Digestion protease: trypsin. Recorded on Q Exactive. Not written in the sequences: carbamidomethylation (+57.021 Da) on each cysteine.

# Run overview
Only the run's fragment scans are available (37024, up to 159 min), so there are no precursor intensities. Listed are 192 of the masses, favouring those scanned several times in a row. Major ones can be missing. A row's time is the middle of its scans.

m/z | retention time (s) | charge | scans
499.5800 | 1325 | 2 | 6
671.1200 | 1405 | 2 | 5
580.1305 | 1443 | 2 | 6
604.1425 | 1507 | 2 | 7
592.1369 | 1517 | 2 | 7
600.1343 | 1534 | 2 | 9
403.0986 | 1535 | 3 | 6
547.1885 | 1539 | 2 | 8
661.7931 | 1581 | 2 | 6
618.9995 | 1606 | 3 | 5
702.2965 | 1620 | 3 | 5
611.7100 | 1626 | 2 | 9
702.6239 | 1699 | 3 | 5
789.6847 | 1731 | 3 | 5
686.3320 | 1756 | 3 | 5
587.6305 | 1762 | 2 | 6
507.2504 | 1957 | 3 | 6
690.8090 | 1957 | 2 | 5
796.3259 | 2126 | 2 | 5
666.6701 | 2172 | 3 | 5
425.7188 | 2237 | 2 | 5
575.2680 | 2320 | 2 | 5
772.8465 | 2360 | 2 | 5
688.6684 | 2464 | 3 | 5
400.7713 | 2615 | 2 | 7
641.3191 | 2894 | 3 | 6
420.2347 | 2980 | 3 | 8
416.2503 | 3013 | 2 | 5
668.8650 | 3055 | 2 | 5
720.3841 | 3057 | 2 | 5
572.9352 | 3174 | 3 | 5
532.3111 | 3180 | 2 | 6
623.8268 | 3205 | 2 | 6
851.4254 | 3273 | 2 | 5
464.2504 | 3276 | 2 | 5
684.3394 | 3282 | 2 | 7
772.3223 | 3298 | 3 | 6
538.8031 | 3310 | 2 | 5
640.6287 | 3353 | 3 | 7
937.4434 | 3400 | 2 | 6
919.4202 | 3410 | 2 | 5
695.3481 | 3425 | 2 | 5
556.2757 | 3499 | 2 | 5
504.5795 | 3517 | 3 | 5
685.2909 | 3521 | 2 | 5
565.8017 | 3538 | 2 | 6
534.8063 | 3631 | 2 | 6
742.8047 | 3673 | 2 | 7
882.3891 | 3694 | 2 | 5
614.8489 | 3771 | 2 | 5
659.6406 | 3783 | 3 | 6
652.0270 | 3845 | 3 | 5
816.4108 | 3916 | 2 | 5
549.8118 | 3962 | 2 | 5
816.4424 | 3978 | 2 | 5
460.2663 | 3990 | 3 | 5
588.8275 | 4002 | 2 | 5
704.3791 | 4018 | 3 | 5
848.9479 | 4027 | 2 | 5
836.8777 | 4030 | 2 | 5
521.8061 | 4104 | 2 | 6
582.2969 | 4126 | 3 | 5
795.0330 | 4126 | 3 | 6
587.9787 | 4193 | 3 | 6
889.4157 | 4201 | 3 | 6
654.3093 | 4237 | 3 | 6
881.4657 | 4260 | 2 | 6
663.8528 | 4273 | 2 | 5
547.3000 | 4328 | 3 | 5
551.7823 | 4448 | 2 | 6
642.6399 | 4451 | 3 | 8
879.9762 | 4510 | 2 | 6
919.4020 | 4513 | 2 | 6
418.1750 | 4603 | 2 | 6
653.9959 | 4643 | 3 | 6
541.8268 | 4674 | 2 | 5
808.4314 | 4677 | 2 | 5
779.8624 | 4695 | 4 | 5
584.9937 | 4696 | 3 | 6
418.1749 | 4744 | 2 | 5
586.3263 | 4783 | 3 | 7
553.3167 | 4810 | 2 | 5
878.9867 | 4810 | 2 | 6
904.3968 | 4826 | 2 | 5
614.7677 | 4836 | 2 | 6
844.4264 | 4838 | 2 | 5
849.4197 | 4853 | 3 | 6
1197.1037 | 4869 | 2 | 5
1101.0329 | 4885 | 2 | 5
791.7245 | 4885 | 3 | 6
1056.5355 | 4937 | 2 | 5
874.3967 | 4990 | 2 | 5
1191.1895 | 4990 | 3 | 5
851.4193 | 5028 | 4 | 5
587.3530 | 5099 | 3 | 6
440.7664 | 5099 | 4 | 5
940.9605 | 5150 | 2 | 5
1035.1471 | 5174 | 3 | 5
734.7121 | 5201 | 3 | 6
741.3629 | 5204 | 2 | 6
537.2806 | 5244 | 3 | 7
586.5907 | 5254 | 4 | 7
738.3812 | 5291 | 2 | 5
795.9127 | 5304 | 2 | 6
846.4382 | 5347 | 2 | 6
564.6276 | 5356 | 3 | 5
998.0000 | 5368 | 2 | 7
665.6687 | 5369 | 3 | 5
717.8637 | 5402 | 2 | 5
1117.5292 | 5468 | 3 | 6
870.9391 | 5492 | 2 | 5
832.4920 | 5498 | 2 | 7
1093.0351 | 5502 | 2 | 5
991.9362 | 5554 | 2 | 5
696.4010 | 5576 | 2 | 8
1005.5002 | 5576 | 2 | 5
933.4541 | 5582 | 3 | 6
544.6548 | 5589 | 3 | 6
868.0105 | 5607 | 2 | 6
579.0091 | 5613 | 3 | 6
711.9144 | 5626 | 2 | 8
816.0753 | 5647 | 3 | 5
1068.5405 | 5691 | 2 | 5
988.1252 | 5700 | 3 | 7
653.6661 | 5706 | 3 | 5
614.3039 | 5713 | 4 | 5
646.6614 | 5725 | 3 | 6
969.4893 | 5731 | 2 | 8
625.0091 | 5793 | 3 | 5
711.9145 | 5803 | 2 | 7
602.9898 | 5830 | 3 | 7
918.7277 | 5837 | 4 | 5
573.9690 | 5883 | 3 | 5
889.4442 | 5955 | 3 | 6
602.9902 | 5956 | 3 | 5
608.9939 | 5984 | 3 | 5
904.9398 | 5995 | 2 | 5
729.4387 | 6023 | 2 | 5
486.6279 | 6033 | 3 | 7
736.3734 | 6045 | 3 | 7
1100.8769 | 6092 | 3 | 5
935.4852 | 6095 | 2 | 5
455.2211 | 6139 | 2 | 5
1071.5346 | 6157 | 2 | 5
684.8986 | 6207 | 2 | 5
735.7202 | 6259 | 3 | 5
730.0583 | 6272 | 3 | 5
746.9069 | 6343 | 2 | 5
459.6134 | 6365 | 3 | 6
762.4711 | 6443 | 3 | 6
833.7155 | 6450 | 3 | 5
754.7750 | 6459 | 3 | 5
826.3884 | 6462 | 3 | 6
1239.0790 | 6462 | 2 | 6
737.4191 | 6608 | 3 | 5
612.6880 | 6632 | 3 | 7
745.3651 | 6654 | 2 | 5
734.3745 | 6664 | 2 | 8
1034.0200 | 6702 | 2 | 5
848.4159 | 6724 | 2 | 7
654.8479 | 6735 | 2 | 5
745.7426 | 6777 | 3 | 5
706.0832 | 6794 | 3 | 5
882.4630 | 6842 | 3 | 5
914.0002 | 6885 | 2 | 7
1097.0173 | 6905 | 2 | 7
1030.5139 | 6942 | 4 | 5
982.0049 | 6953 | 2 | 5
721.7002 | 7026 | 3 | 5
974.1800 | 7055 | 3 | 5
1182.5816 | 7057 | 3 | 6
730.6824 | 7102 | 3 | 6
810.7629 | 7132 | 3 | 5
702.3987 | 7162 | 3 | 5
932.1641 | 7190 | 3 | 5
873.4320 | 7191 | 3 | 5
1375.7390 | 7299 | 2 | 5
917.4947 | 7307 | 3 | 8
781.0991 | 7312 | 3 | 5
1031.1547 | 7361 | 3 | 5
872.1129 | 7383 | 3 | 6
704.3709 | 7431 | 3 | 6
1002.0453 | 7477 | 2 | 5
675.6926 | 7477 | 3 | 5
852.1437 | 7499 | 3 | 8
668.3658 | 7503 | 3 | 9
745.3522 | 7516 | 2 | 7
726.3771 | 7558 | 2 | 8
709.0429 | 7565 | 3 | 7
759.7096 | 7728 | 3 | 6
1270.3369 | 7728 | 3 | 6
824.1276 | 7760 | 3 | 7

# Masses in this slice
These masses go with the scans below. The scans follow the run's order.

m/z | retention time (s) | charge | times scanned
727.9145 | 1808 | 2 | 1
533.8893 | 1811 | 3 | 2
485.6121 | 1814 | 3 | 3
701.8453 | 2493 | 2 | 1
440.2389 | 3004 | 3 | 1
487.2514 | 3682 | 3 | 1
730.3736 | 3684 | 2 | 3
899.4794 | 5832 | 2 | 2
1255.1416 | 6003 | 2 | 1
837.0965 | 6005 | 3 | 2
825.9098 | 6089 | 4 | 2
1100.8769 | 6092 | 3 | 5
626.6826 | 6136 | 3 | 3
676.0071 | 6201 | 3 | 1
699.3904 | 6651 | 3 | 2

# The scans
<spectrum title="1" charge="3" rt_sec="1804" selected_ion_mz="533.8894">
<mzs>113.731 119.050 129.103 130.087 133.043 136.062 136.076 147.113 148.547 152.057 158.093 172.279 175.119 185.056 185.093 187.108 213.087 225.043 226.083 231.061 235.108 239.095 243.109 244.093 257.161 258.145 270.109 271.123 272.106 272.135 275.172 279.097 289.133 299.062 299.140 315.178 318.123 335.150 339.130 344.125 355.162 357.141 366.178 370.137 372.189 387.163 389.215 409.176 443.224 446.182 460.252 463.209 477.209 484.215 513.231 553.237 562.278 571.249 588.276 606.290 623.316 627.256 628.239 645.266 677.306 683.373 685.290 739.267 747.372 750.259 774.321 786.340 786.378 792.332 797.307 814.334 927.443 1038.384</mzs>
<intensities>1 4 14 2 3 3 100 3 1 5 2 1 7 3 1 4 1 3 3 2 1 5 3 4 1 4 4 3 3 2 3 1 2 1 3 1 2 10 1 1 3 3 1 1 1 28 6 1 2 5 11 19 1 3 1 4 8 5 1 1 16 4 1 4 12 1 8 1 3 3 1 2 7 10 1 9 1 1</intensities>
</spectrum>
Peak annotations:
- a1, 133.043
- immonium Y, 136.076
- y1-NH3, 158.093
- y1, 175.119
- int PD-CO, 185.093
- int PD, 213.087
- int DD, 231.061
- int PDG, 270.109
- b2-H2O, 271.123
- b2-NH3, 272.106
- int YD, 279.097
- b2, 289.133
- y2-NH3, 318.123
- y2, 335.150
- int PDGS, 357.141
- y3-NH3, 446.182
- y3, 463.209
- y4, 562.278
- b6-H2O, 627.256
- b6-NH3, 628.239
- b6, 645.266
- y5, 677.306
- y6-H2O, 774.321
- y6, 792.332
- b9, 1038.384
Match: CKPDGSYDDVQCR - high, 98%

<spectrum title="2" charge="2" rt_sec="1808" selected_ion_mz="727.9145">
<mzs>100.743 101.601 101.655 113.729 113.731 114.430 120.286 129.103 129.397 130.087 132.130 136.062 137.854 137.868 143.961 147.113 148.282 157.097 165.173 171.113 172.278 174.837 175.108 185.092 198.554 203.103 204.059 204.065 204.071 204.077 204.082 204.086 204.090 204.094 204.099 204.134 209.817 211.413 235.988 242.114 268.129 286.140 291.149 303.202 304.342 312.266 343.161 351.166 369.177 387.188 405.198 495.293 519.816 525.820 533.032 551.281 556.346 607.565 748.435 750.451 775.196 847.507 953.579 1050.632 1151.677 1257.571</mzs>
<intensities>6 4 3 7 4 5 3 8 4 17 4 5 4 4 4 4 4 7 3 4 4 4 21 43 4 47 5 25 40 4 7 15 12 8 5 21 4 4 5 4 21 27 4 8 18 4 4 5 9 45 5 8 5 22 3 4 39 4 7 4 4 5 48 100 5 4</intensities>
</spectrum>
Peak annotations:
- y1-H2O, 129.103
- y1-NH3, 130.087
- y1, 147.113
- int GV, 157.097
- a2, 175.108
- b2-H2O, 185.092
- b2, 203.103
- y2, 204.134
- b3-H2O, 286.140
- y3, 303.202
- b4-H2O, 387.188
- b4, 405.198
- int PPATK, 495.293
- y11++, 525.820
- y6, 556.346
- y10, 953.579
- y11, 1050.632
- y12, 1151.677
Match: TTTTPPATKPGVVGK - high, 99%

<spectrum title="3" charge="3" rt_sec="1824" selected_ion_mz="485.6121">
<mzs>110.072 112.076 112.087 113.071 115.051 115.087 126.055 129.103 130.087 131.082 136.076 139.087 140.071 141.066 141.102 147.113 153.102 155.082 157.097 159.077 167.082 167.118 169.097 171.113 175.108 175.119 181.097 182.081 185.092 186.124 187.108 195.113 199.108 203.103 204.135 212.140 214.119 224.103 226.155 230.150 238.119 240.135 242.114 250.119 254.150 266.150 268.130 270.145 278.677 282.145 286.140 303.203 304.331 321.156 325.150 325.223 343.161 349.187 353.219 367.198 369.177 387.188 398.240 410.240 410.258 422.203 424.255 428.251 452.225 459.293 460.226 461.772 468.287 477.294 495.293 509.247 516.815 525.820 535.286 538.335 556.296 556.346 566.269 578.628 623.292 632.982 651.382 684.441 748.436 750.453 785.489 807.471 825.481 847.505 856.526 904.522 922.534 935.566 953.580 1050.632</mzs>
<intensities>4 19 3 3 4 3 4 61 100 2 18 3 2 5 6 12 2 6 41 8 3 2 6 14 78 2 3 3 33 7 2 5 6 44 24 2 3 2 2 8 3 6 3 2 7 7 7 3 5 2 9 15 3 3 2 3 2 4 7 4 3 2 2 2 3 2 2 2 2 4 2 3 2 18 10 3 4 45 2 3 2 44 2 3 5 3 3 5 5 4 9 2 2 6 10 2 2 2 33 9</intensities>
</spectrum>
The same neutral mass as scan 2, at another charge and at about the same time. Recurring here: that scan's b2, y1, y2, y3, y6, y10, y11 and y11++.
Peak annotations:
- y1-H2O, 129.103
- y1-NH3, 130.087
- int PA-CO, 141.102
- y1, 147.113
- int PG, 155.082
- int GV, 157.097
- int PP-CO, 167.118
- int PA, 169.097
- int TP-CO, 171.113
- a2, 175.108
- int TP-H2O, 181.097
- b2-H2O, 185.092
- y2-H2O, 186.124
- y2-NH3, 187.108
- int PP, 195.113
- int TP, 199.108
- b2, 203.103
- y2, 204.135
- int KP, 226.155
- y5++, 230.150
- int PGV, 254.150
- int PPA, 266.150
- int PAT, 270.145
- y6++, 278.677
- b3-H2O, 286.140
- y3, 303.203
- int PGVV, 353.219
- int TPPA, 367.198
- b4-H2O, 387.188
- int PATK, 398.240
- int PGVVG, 410.240
- y5, 459.293
- y10-H2O++, 468.287
- y10++, 477.294
- int PPATK, 495.293
- y11-H2O++, 516.815
- y11++, 525.820
- y6, 556.346
- y7, 684.441
- y8, 785.489
- y9, 856.526
- y10-H2O, 935.566
- y10, 953.580
- y11, 1050.632
Match: TTTTPPATKPGVVGK - high, 99%

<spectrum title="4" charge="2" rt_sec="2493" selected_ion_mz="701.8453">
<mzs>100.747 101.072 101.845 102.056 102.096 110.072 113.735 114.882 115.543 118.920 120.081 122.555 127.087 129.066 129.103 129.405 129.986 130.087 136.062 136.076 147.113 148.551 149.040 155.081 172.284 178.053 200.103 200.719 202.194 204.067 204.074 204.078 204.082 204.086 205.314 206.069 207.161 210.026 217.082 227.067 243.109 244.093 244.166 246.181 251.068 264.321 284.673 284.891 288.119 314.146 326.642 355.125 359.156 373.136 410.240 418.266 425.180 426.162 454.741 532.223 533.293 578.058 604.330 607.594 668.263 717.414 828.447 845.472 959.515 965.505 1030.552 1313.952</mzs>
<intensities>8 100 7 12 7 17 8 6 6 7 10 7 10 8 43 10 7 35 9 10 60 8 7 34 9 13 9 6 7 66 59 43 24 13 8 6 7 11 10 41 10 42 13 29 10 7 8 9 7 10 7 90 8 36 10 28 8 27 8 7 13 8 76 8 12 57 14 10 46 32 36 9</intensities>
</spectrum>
Peak annotations:
- immonium Q, 101.072
- a1, 102.056
- y1-H2O, 129.103
- y1-NH3, 130.087
- y1, 147.113
- int QA, 200.103
- a2, 217.082
- b2-H2O, 227.067
- int NQ, 243.109
- int DQ, 244.093
- y2, 246.181
- int ADT, 288.119
- int QAN, 314.146
- b3-H2O, 355.125
- int ADTA, 359.156
- b3, 373.136
- y4, 418.266
- b4-H2O, 426.162
- y5, 533.293
- y6, 604.330
- b6-H2O, 668.263
- y7, 717.414
- y8-NH3, 828.447
- y8, 845.472
- y9, 959.515
- y10, 1030.552
Match: EDQANQIADTAVK - high, 99%

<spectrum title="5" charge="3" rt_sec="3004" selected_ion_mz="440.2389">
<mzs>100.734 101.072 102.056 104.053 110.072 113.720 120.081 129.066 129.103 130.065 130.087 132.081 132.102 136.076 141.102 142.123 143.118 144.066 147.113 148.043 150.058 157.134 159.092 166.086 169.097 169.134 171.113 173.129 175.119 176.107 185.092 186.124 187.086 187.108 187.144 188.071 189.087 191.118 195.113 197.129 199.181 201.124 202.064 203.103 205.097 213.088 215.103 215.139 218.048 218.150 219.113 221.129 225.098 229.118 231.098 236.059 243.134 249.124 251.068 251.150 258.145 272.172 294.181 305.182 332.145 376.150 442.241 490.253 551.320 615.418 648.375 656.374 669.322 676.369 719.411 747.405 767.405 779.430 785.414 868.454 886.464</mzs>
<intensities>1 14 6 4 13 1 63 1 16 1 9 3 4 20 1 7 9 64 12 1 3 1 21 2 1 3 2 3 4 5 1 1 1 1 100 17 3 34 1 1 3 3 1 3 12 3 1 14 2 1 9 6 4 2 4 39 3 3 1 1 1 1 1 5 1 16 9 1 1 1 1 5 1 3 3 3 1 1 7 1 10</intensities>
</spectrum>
Peak annotations:
- immonium E, 102.056
- immonium H, 110.072
- immonium F, 120.081
- y1-H2O, 129.103
- y1-NH3, 130.087
- y1, 147.113
- a2, 187.144
- b2-H2O, 197.129
- y2-NH3, 201.124
- b2, 215.139
- y2, 218.150
- y3, 305.182
- int TET, 332.145
- y4, 442.241
- y6, 656.374
- y7-H2O, 767.405
- y7, 785.414
- y8-H2O, 868.454
- y8, 886.464
Match: TIAFTETIHSAK - high, 99%

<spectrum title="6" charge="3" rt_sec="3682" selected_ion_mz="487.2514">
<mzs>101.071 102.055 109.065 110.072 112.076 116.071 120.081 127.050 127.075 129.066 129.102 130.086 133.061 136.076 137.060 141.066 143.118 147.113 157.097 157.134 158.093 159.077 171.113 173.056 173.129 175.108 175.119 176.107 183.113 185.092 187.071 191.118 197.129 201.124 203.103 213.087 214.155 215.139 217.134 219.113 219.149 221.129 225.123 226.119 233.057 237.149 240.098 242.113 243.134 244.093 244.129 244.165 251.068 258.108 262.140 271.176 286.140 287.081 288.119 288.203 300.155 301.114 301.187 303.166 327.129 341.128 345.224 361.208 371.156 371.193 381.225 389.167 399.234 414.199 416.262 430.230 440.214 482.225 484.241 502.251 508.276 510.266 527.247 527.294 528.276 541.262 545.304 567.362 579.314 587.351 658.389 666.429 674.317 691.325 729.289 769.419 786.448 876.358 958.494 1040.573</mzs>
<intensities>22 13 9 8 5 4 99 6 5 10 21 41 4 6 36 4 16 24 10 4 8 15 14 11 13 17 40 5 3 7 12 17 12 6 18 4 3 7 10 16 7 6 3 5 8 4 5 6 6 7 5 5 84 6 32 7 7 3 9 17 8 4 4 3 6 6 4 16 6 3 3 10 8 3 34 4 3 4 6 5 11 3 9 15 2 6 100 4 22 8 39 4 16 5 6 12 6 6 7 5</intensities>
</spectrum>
Peak annotations:
- immonium Q, 101.071
- immonium E, 102.055
- y1-NH3, 158.093
- a2, 175.108
- y1, 175.119
- b2-H2O, 185.092
- b2, 203.103
- b3-H2O, 242.113
- y2-NH3, 271.176
- int LGD, 286.140
- int TGE, 288.119
- y2, 288.203
- int GEL, 300.155
- int GDQ, 301.114
- b4-H2O, 371.156
- int QIE, 371.193
- b4, 389.167
- y3-NH3, 399.234
- int LGDQ, 414.199
- y3, 416.262
- b5-H2O, 484.241
- b5, 502.251
- y4-H2O, 527.294
- y4-NH3, 528.276
- b6-H2O, 541.262
- y4, 545.304
- y5, 658.389
- y6-NH3, 769.419
- y6, 786.448
- y8, 958.494
Match: TTGELGDQIEQLR - high, 99%

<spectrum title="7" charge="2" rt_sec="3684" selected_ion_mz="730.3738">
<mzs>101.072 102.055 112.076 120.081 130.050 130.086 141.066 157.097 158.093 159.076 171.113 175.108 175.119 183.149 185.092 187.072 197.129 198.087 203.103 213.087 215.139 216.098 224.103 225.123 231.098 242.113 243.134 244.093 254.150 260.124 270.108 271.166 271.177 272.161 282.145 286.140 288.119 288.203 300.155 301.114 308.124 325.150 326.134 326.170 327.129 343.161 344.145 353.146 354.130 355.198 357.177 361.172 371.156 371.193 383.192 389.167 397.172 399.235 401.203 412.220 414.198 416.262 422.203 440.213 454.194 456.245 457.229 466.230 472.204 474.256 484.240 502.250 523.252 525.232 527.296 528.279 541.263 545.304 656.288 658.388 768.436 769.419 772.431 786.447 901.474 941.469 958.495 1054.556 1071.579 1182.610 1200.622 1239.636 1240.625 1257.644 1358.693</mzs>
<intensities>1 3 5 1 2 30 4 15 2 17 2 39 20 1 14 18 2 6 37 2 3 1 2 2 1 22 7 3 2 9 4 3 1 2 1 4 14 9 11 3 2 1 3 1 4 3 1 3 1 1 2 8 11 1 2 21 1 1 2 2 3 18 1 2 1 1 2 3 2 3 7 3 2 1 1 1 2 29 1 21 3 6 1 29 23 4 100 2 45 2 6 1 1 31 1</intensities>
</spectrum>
Same neutral mass as scan 6, in a different charge state and at about the same time. Shared peaks include scan 6's b5, y1, y2, y3, y4, y5, y6 and y8.
Peak annotations:
- immonium Q, 101.072
- immonium E, 102.055
- int TG-H2O, 141.066
- y1-NH3, 158.093
- int TG, 159.076
- int LG, 171.113
- a2, 175.108
- y1, 175.119
- b2-H2O, 185.092
- int GE, 187.072
- b2, 203.103
- int EL-CO, 215.139
- int DQ-CO, 216.098
- int EL-H2O, 225.123
- b3-H2O, 242.113
- int EL, 243.134
- int DQ, 244.093
- b3, 260.124
- int TGE-H2O, 270.108
- y2-NH3, 271.177
- int GEL-H2O, 282.145
- int LGD, 286.140
- int TGE, 288.119
- y2, 288.203
- int GEL, 300.155
- int GDQ, 301.114
- int DQI, 357.177
- a4, 361.172
- b4-H2O, 371.156
- int QIE, 371.193
- b4, 389.167
- y3-NH3, 399.235
- int TGEL, 401.203
- int LGDQ, 414.198
- y3, 416.262
- a5, 474.256
- b5-H2O, 484.240
- b5, 502.250
- y4-H2O, 527.296
- y4-NH3, 528.279
- b6-H2O, 541.263
- y4, 545.304
- b7-H2O, 656.288
- y5, 658.388
- y6-H2O, 768.436
- y6-NH3, 769.419
- y6, 786.447
- y7, 901.474
- y8-NH3, 941.469
- y8, 958.495
- y9-NH3, 1054.556
- y9, 1071.579
- y10-H2O, 1182.610
- y10, 1200.622
- y11-H2O, 1239.636
- y11-NH3, 1240.625
- y11, 1257.644
- y12, 1358.693
Match: TTGELGDQIEQLR - high, 99%

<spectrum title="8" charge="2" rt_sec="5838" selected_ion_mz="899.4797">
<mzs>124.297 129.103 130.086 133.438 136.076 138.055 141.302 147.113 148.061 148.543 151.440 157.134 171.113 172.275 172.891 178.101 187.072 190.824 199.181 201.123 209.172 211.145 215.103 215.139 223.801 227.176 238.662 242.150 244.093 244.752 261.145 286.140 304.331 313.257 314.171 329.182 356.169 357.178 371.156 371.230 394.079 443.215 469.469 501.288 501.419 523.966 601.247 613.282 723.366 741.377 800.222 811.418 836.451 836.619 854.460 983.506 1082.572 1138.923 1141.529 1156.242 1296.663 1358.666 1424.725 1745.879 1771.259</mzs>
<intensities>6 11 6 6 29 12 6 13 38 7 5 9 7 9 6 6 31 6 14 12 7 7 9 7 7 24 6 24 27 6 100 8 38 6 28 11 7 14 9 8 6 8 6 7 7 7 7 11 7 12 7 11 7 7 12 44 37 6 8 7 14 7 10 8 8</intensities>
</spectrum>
Peak annotations:
- y1, 148.061
- a2, 199.181
- b2, 227.176
- int AGL, 242.150
- int DAG, 244.093
- y2, 261.145
- int VDA, 286.140
- int VVD, 314.171
- int DAGL, 357.178
- int PSGE, 371.156
- b4, 371.230
- int EVVD, 443.215
- int PSGEIE, 613.282
- b8-H2O, 723.366
- b8, 741.377
- b9-H2O, 836.451
- b9, 854.460
- b10, 983.506
- b11, 1082.572
- b13, 1296.663
- b15, 1424.725
Match: LLGSPSGEIEVVDAGLLE - high, 99%

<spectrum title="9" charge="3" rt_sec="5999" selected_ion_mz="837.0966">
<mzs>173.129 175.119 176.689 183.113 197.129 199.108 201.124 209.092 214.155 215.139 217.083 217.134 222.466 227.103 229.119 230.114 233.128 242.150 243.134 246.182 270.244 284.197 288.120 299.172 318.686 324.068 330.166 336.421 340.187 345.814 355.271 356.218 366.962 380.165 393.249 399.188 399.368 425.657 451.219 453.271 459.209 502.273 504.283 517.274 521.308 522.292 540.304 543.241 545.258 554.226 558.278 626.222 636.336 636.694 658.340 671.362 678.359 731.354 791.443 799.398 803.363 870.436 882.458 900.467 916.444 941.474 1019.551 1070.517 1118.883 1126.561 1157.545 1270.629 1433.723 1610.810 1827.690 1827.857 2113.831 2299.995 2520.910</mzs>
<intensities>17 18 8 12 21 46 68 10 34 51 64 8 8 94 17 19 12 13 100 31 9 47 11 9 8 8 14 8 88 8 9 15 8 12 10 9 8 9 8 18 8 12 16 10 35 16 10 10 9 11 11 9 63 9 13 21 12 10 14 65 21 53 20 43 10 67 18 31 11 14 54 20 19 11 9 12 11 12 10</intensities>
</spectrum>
Peak annotations:
- int LS-CO, 173.129
- int LS-H2O, 183.113
- y3++, 197.129
- int PE-CO, 199.108
- int LS, 201.124
- int PE-H2O, 209.092
- a2, 215.139
- int SE, 217.083
- int PE, 227.103
- int EV, 229.119
- int TQ, 230.114
- b2, 243.134
- y2, 246.182
- int SEA, 288.120
- int ELS, 330.166
- int PEL, 340.187
- b3, 356.218
- y3, 393.249
- int PELI, 453.271
- int ELSE, 459.209
- y4-NH3, 504.283
- y4, 521.308
- int PELIS, 540.304
- int YDQF, 554.226
- y5, 636.336
- b6, 671.362
- y6, 799.398
- y7, 870.436
- b8-H2O, 882.458
- b8, 900.467
- y8, 941.474
- y9, 1070.517
- b10, 1126.561
- y10, 1157.545
- y11, 1270.629
Match: IELSEVTQPELISEAAYDQFVK - high, 99%

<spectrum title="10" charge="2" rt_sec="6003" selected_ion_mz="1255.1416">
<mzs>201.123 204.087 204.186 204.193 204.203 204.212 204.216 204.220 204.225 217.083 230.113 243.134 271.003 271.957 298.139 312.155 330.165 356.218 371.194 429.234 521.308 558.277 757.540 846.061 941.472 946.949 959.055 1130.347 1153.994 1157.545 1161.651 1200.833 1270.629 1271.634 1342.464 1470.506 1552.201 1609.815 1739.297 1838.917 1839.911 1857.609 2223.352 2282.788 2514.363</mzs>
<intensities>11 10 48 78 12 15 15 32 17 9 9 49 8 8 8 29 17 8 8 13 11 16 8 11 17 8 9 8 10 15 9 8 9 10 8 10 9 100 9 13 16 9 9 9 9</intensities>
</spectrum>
Same neutral mass as scan 9, at another charge and at about the same time. Recurring here: that scan's b2, b3, y4, y8, y10 and y11.
Peak annotations:
- b2, 243.134
- int ELS-H2O, 312.155
- int ELS, 330.165
- b3, 356.218
- int LSEV, 429.234
- y4, 521.308
- y8, 941.472
- y10, 1157.545
- y11, 1270.629
- y11 13C, 1271.634
- y14, 1609.815
- y16, 1838.917
- y16 13C, 1839.911
Match: IELSEVTQPELISEAAYDQFVK - fairly high, 90%

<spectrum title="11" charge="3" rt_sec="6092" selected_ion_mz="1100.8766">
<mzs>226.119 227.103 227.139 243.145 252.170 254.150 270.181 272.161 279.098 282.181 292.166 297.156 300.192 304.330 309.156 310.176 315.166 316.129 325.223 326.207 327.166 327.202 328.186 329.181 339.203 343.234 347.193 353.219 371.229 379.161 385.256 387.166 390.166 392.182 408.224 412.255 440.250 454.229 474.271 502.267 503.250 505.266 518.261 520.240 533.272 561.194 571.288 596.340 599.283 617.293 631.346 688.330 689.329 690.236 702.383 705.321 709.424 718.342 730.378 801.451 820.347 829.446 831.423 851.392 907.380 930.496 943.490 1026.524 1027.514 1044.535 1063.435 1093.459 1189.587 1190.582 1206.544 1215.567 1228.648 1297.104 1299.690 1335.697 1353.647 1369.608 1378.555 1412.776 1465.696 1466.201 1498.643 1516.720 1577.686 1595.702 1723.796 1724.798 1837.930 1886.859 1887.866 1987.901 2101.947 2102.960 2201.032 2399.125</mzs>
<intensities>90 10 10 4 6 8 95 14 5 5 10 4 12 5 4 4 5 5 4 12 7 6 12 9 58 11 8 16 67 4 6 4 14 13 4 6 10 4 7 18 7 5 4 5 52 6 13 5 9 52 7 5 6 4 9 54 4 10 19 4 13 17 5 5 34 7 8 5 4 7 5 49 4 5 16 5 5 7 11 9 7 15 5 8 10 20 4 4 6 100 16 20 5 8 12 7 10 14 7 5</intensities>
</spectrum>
Peak annotations:
- int PQ, 226.119
- int PE, 227.103
- b3-H2O, 252.170
- b3, 270.181
- int YD, 279.098
- int VVT-H2O, 282.181
- int YK, 292.166
- int VNT-H2O, 297.156
- int VVT, 300.192
- int TPQ-H2O, 309.156
- int VNT, 315.166
- int WE, 316.129
- int TPQ, 327.166
- int IVN, 327.202
- int DIV, 328.186
- y3-H2O, 329.181
- int PQL, 339.203
- a4, 343.234
- y3, 347.193
- b4-H2O, 353.219
- b4, 371.229
- int NTY, 379.161
- int WEA, 387.166
- int PEY, 390.166
- int LYD, 392.182
- int TPQL, 440.250
- int PQLY, 502.267
- int PEYI, 503.250
- int LYDI, 505.266
- int YKPE, 518.261
- int QLYD, 520.240
- y4, 533.272
- b6, 596.340
- int PQLYD, 617.293
- int PEYIW, 689.329
- y6, 705.321
- b7, 709.424
- int PQLYDI, 730.378
- y7, 820.347
- y8, 907.380
- y9, 1093.459
- y10, 1206.544
- y11, 1369.608
- y24++, 1465.696
- y24++ 13C, 1466.201
- y12, 1498.643
- y13-H2O, 1577.686
- y13, 1595.702
- y14, 1723.796
- y14 13C, 1724.798
- y15, 1886.859
- y15 13C, 1887.866
- y16, 1987.901
- y17, 2101.947
- y17 13C, 2102.960
- y18, 2201.032
Match: AVVTPQLYDIVNTYKPEYIWSDGDWEAK - high, 99%

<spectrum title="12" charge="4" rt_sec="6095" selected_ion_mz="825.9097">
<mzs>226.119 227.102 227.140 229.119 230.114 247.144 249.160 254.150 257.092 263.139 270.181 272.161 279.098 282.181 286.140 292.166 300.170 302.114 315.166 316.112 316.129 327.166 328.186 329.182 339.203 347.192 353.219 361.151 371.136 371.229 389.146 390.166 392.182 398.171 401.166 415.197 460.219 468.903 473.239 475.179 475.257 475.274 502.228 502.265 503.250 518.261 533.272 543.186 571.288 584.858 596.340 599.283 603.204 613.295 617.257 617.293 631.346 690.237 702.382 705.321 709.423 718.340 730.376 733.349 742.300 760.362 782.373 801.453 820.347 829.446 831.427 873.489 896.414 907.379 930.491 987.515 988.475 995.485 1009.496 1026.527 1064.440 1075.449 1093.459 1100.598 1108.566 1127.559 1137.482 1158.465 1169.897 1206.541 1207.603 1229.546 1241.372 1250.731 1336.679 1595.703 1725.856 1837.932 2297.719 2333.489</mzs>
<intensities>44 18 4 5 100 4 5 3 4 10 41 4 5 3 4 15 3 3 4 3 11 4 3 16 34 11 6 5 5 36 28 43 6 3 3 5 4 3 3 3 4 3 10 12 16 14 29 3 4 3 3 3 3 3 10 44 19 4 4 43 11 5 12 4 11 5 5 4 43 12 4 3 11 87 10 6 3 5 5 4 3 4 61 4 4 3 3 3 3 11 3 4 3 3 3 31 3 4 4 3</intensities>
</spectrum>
The same neutral mass as scan 11, in a different charge state and at about the same time. Recurring here: that scan's y3, y4, y6, y7, y8, y9, y10 and y13.
Peak annotations:
- b3, 270.181
- int VNT, 315.166
- int TPQ, 327.166
- int DIV, 328.186
- y3-H2O, 329.182
- int PQL, 339.203
- y3, 347.192
- b4-H2O, 353.219
- int WSD-H2O, 371.136
- b4, 371.229
- int WSD, 389.146
- int PEY, 390.166
- int LYD, 392.182
- int IWSD, 502.228
- int PQLY, 502.265
- int PEYI, 503.250
- int YKPE, 518.261
- y4, 533.272
- b6, 596.340
- int PQLYD, 617.293
- y6, 705.321
- b7, 709.423
- int PQLYDI, 730.376
- y7, 820.347
- y8, 907.379
- b9, 987.515
- y9-H2O, 1075.449
- y9, 1093.459
- b10, 1100.598
- y10, 1206.541
- y13, 1595.703
Match: AVVTPQLYDIVNTYKPEYIWSDGDWEAK - high, 99%

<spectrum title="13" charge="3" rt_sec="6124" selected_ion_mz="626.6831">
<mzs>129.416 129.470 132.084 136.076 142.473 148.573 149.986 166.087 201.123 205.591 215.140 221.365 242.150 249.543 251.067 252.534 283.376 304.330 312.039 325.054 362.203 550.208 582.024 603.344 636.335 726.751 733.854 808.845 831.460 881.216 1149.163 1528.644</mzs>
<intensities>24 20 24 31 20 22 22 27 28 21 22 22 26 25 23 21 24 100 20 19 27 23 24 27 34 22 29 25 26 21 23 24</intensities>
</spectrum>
Peak annotations:
- y3, 362.203
- y5, 603.344
- b6, 636.335
- y7, 831.460
Match: VPNPLDILGQEVLQSQK - fairly high, 85%

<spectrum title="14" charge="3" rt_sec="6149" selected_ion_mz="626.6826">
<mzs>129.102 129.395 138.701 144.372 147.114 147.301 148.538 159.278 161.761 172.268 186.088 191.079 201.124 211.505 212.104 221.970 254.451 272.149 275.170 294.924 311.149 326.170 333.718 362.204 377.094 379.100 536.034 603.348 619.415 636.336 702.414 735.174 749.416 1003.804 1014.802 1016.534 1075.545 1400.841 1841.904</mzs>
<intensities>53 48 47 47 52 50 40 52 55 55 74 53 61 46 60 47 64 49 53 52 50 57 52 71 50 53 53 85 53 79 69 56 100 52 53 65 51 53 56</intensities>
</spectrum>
Same precursor as scan 13 and at about the same time. Shared peaks include scan 13's b6, y3 and y5.
Peak annotations:
- y1-H2O, 129.102
- y1, 147.114
- y2, 275.170
- int PLD, 326.170
- y3, 362.204
- y5, 603.348
- b6, 636.336
- y6, 702.414
- b7, 749.416
- y9, 1016.534
Match: VPNPLDILGQEVLQSQK - high, 99%

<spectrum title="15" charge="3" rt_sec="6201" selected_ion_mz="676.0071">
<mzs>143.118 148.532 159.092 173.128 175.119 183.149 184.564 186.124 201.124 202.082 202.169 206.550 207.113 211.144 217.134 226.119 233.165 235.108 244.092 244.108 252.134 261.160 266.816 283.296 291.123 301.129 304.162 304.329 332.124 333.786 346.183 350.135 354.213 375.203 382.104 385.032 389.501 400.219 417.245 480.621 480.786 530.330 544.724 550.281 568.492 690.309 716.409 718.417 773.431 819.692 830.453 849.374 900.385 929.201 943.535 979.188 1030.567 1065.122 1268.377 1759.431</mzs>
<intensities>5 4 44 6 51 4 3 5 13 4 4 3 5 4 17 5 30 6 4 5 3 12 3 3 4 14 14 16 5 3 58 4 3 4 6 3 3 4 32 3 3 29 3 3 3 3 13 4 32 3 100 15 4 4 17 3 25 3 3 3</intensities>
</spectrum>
Peak annotations:
- immonium W, 159.092
- int SL-CO, 173.128
- y1, 175.119
- int SL, 201.124
- int NS, 202.082
- int FS-CO, 207.113
- a2, 233.165
- int FS, 235.108
- int QD, 244.092
- int GW, 244.108
- b2, 261.160
- int GGW, 301.129
- y2, 304.162
- int DFS-H2O, 332.124
- int DFS, 350.135
- b3, 375.203
- y3-NH3, 400.219
- y3, 417.245
- y4, 530.330
- y5, 716.409
- y6, 773.431
- y7, 830.453
- b8, 849.374
- y8, 943.535
- y9, 1030.567
Match: LFNSGSQDFSLGGWLLER - high, 99%

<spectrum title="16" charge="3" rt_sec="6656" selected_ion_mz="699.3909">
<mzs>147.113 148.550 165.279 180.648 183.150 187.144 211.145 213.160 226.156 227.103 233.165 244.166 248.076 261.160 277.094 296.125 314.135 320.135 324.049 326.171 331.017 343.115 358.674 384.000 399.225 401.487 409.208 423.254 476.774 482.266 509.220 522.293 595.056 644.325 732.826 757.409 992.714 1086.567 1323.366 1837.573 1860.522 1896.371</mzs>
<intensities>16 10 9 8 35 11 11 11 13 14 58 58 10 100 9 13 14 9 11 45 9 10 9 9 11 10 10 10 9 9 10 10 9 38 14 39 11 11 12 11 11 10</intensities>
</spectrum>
Peak annotations: no ion series assigned
Match: no confident match

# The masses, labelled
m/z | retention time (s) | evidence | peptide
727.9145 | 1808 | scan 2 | TTTTPPATKPGVVGK
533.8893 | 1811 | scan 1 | CKPDGSYDDVQCR
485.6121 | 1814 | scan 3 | TTTTPPATKPGVVGK
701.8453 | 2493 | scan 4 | EDQANQIADTAVK
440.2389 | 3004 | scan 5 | TIAFTETIHSAK
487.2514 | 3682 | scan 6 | TTGELGDQIEQLR
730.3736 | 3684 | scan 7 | TTGELGDQIEQLR
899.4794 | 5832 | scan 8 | LLGSPSGEIEVVDAGLLE
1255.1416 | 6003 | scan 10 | IELSEVTQPELISEAAYDQFVK
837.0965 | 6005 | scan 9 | IELSEVTQPELISEAAYDQFVK
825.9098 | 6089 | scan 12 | AVVTPQLYDIVNTYKPEYIWSDGDWEAK
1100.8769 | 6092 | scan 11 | AVVTPQLYDIVNTYKPEYIWSDGDWEAK
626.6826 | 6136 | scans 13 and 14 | VPNPLDILGQEVLQSQK
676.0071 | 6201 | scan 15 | LFNSGSQDFSLGGWLLER
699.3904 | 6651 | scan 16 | unknown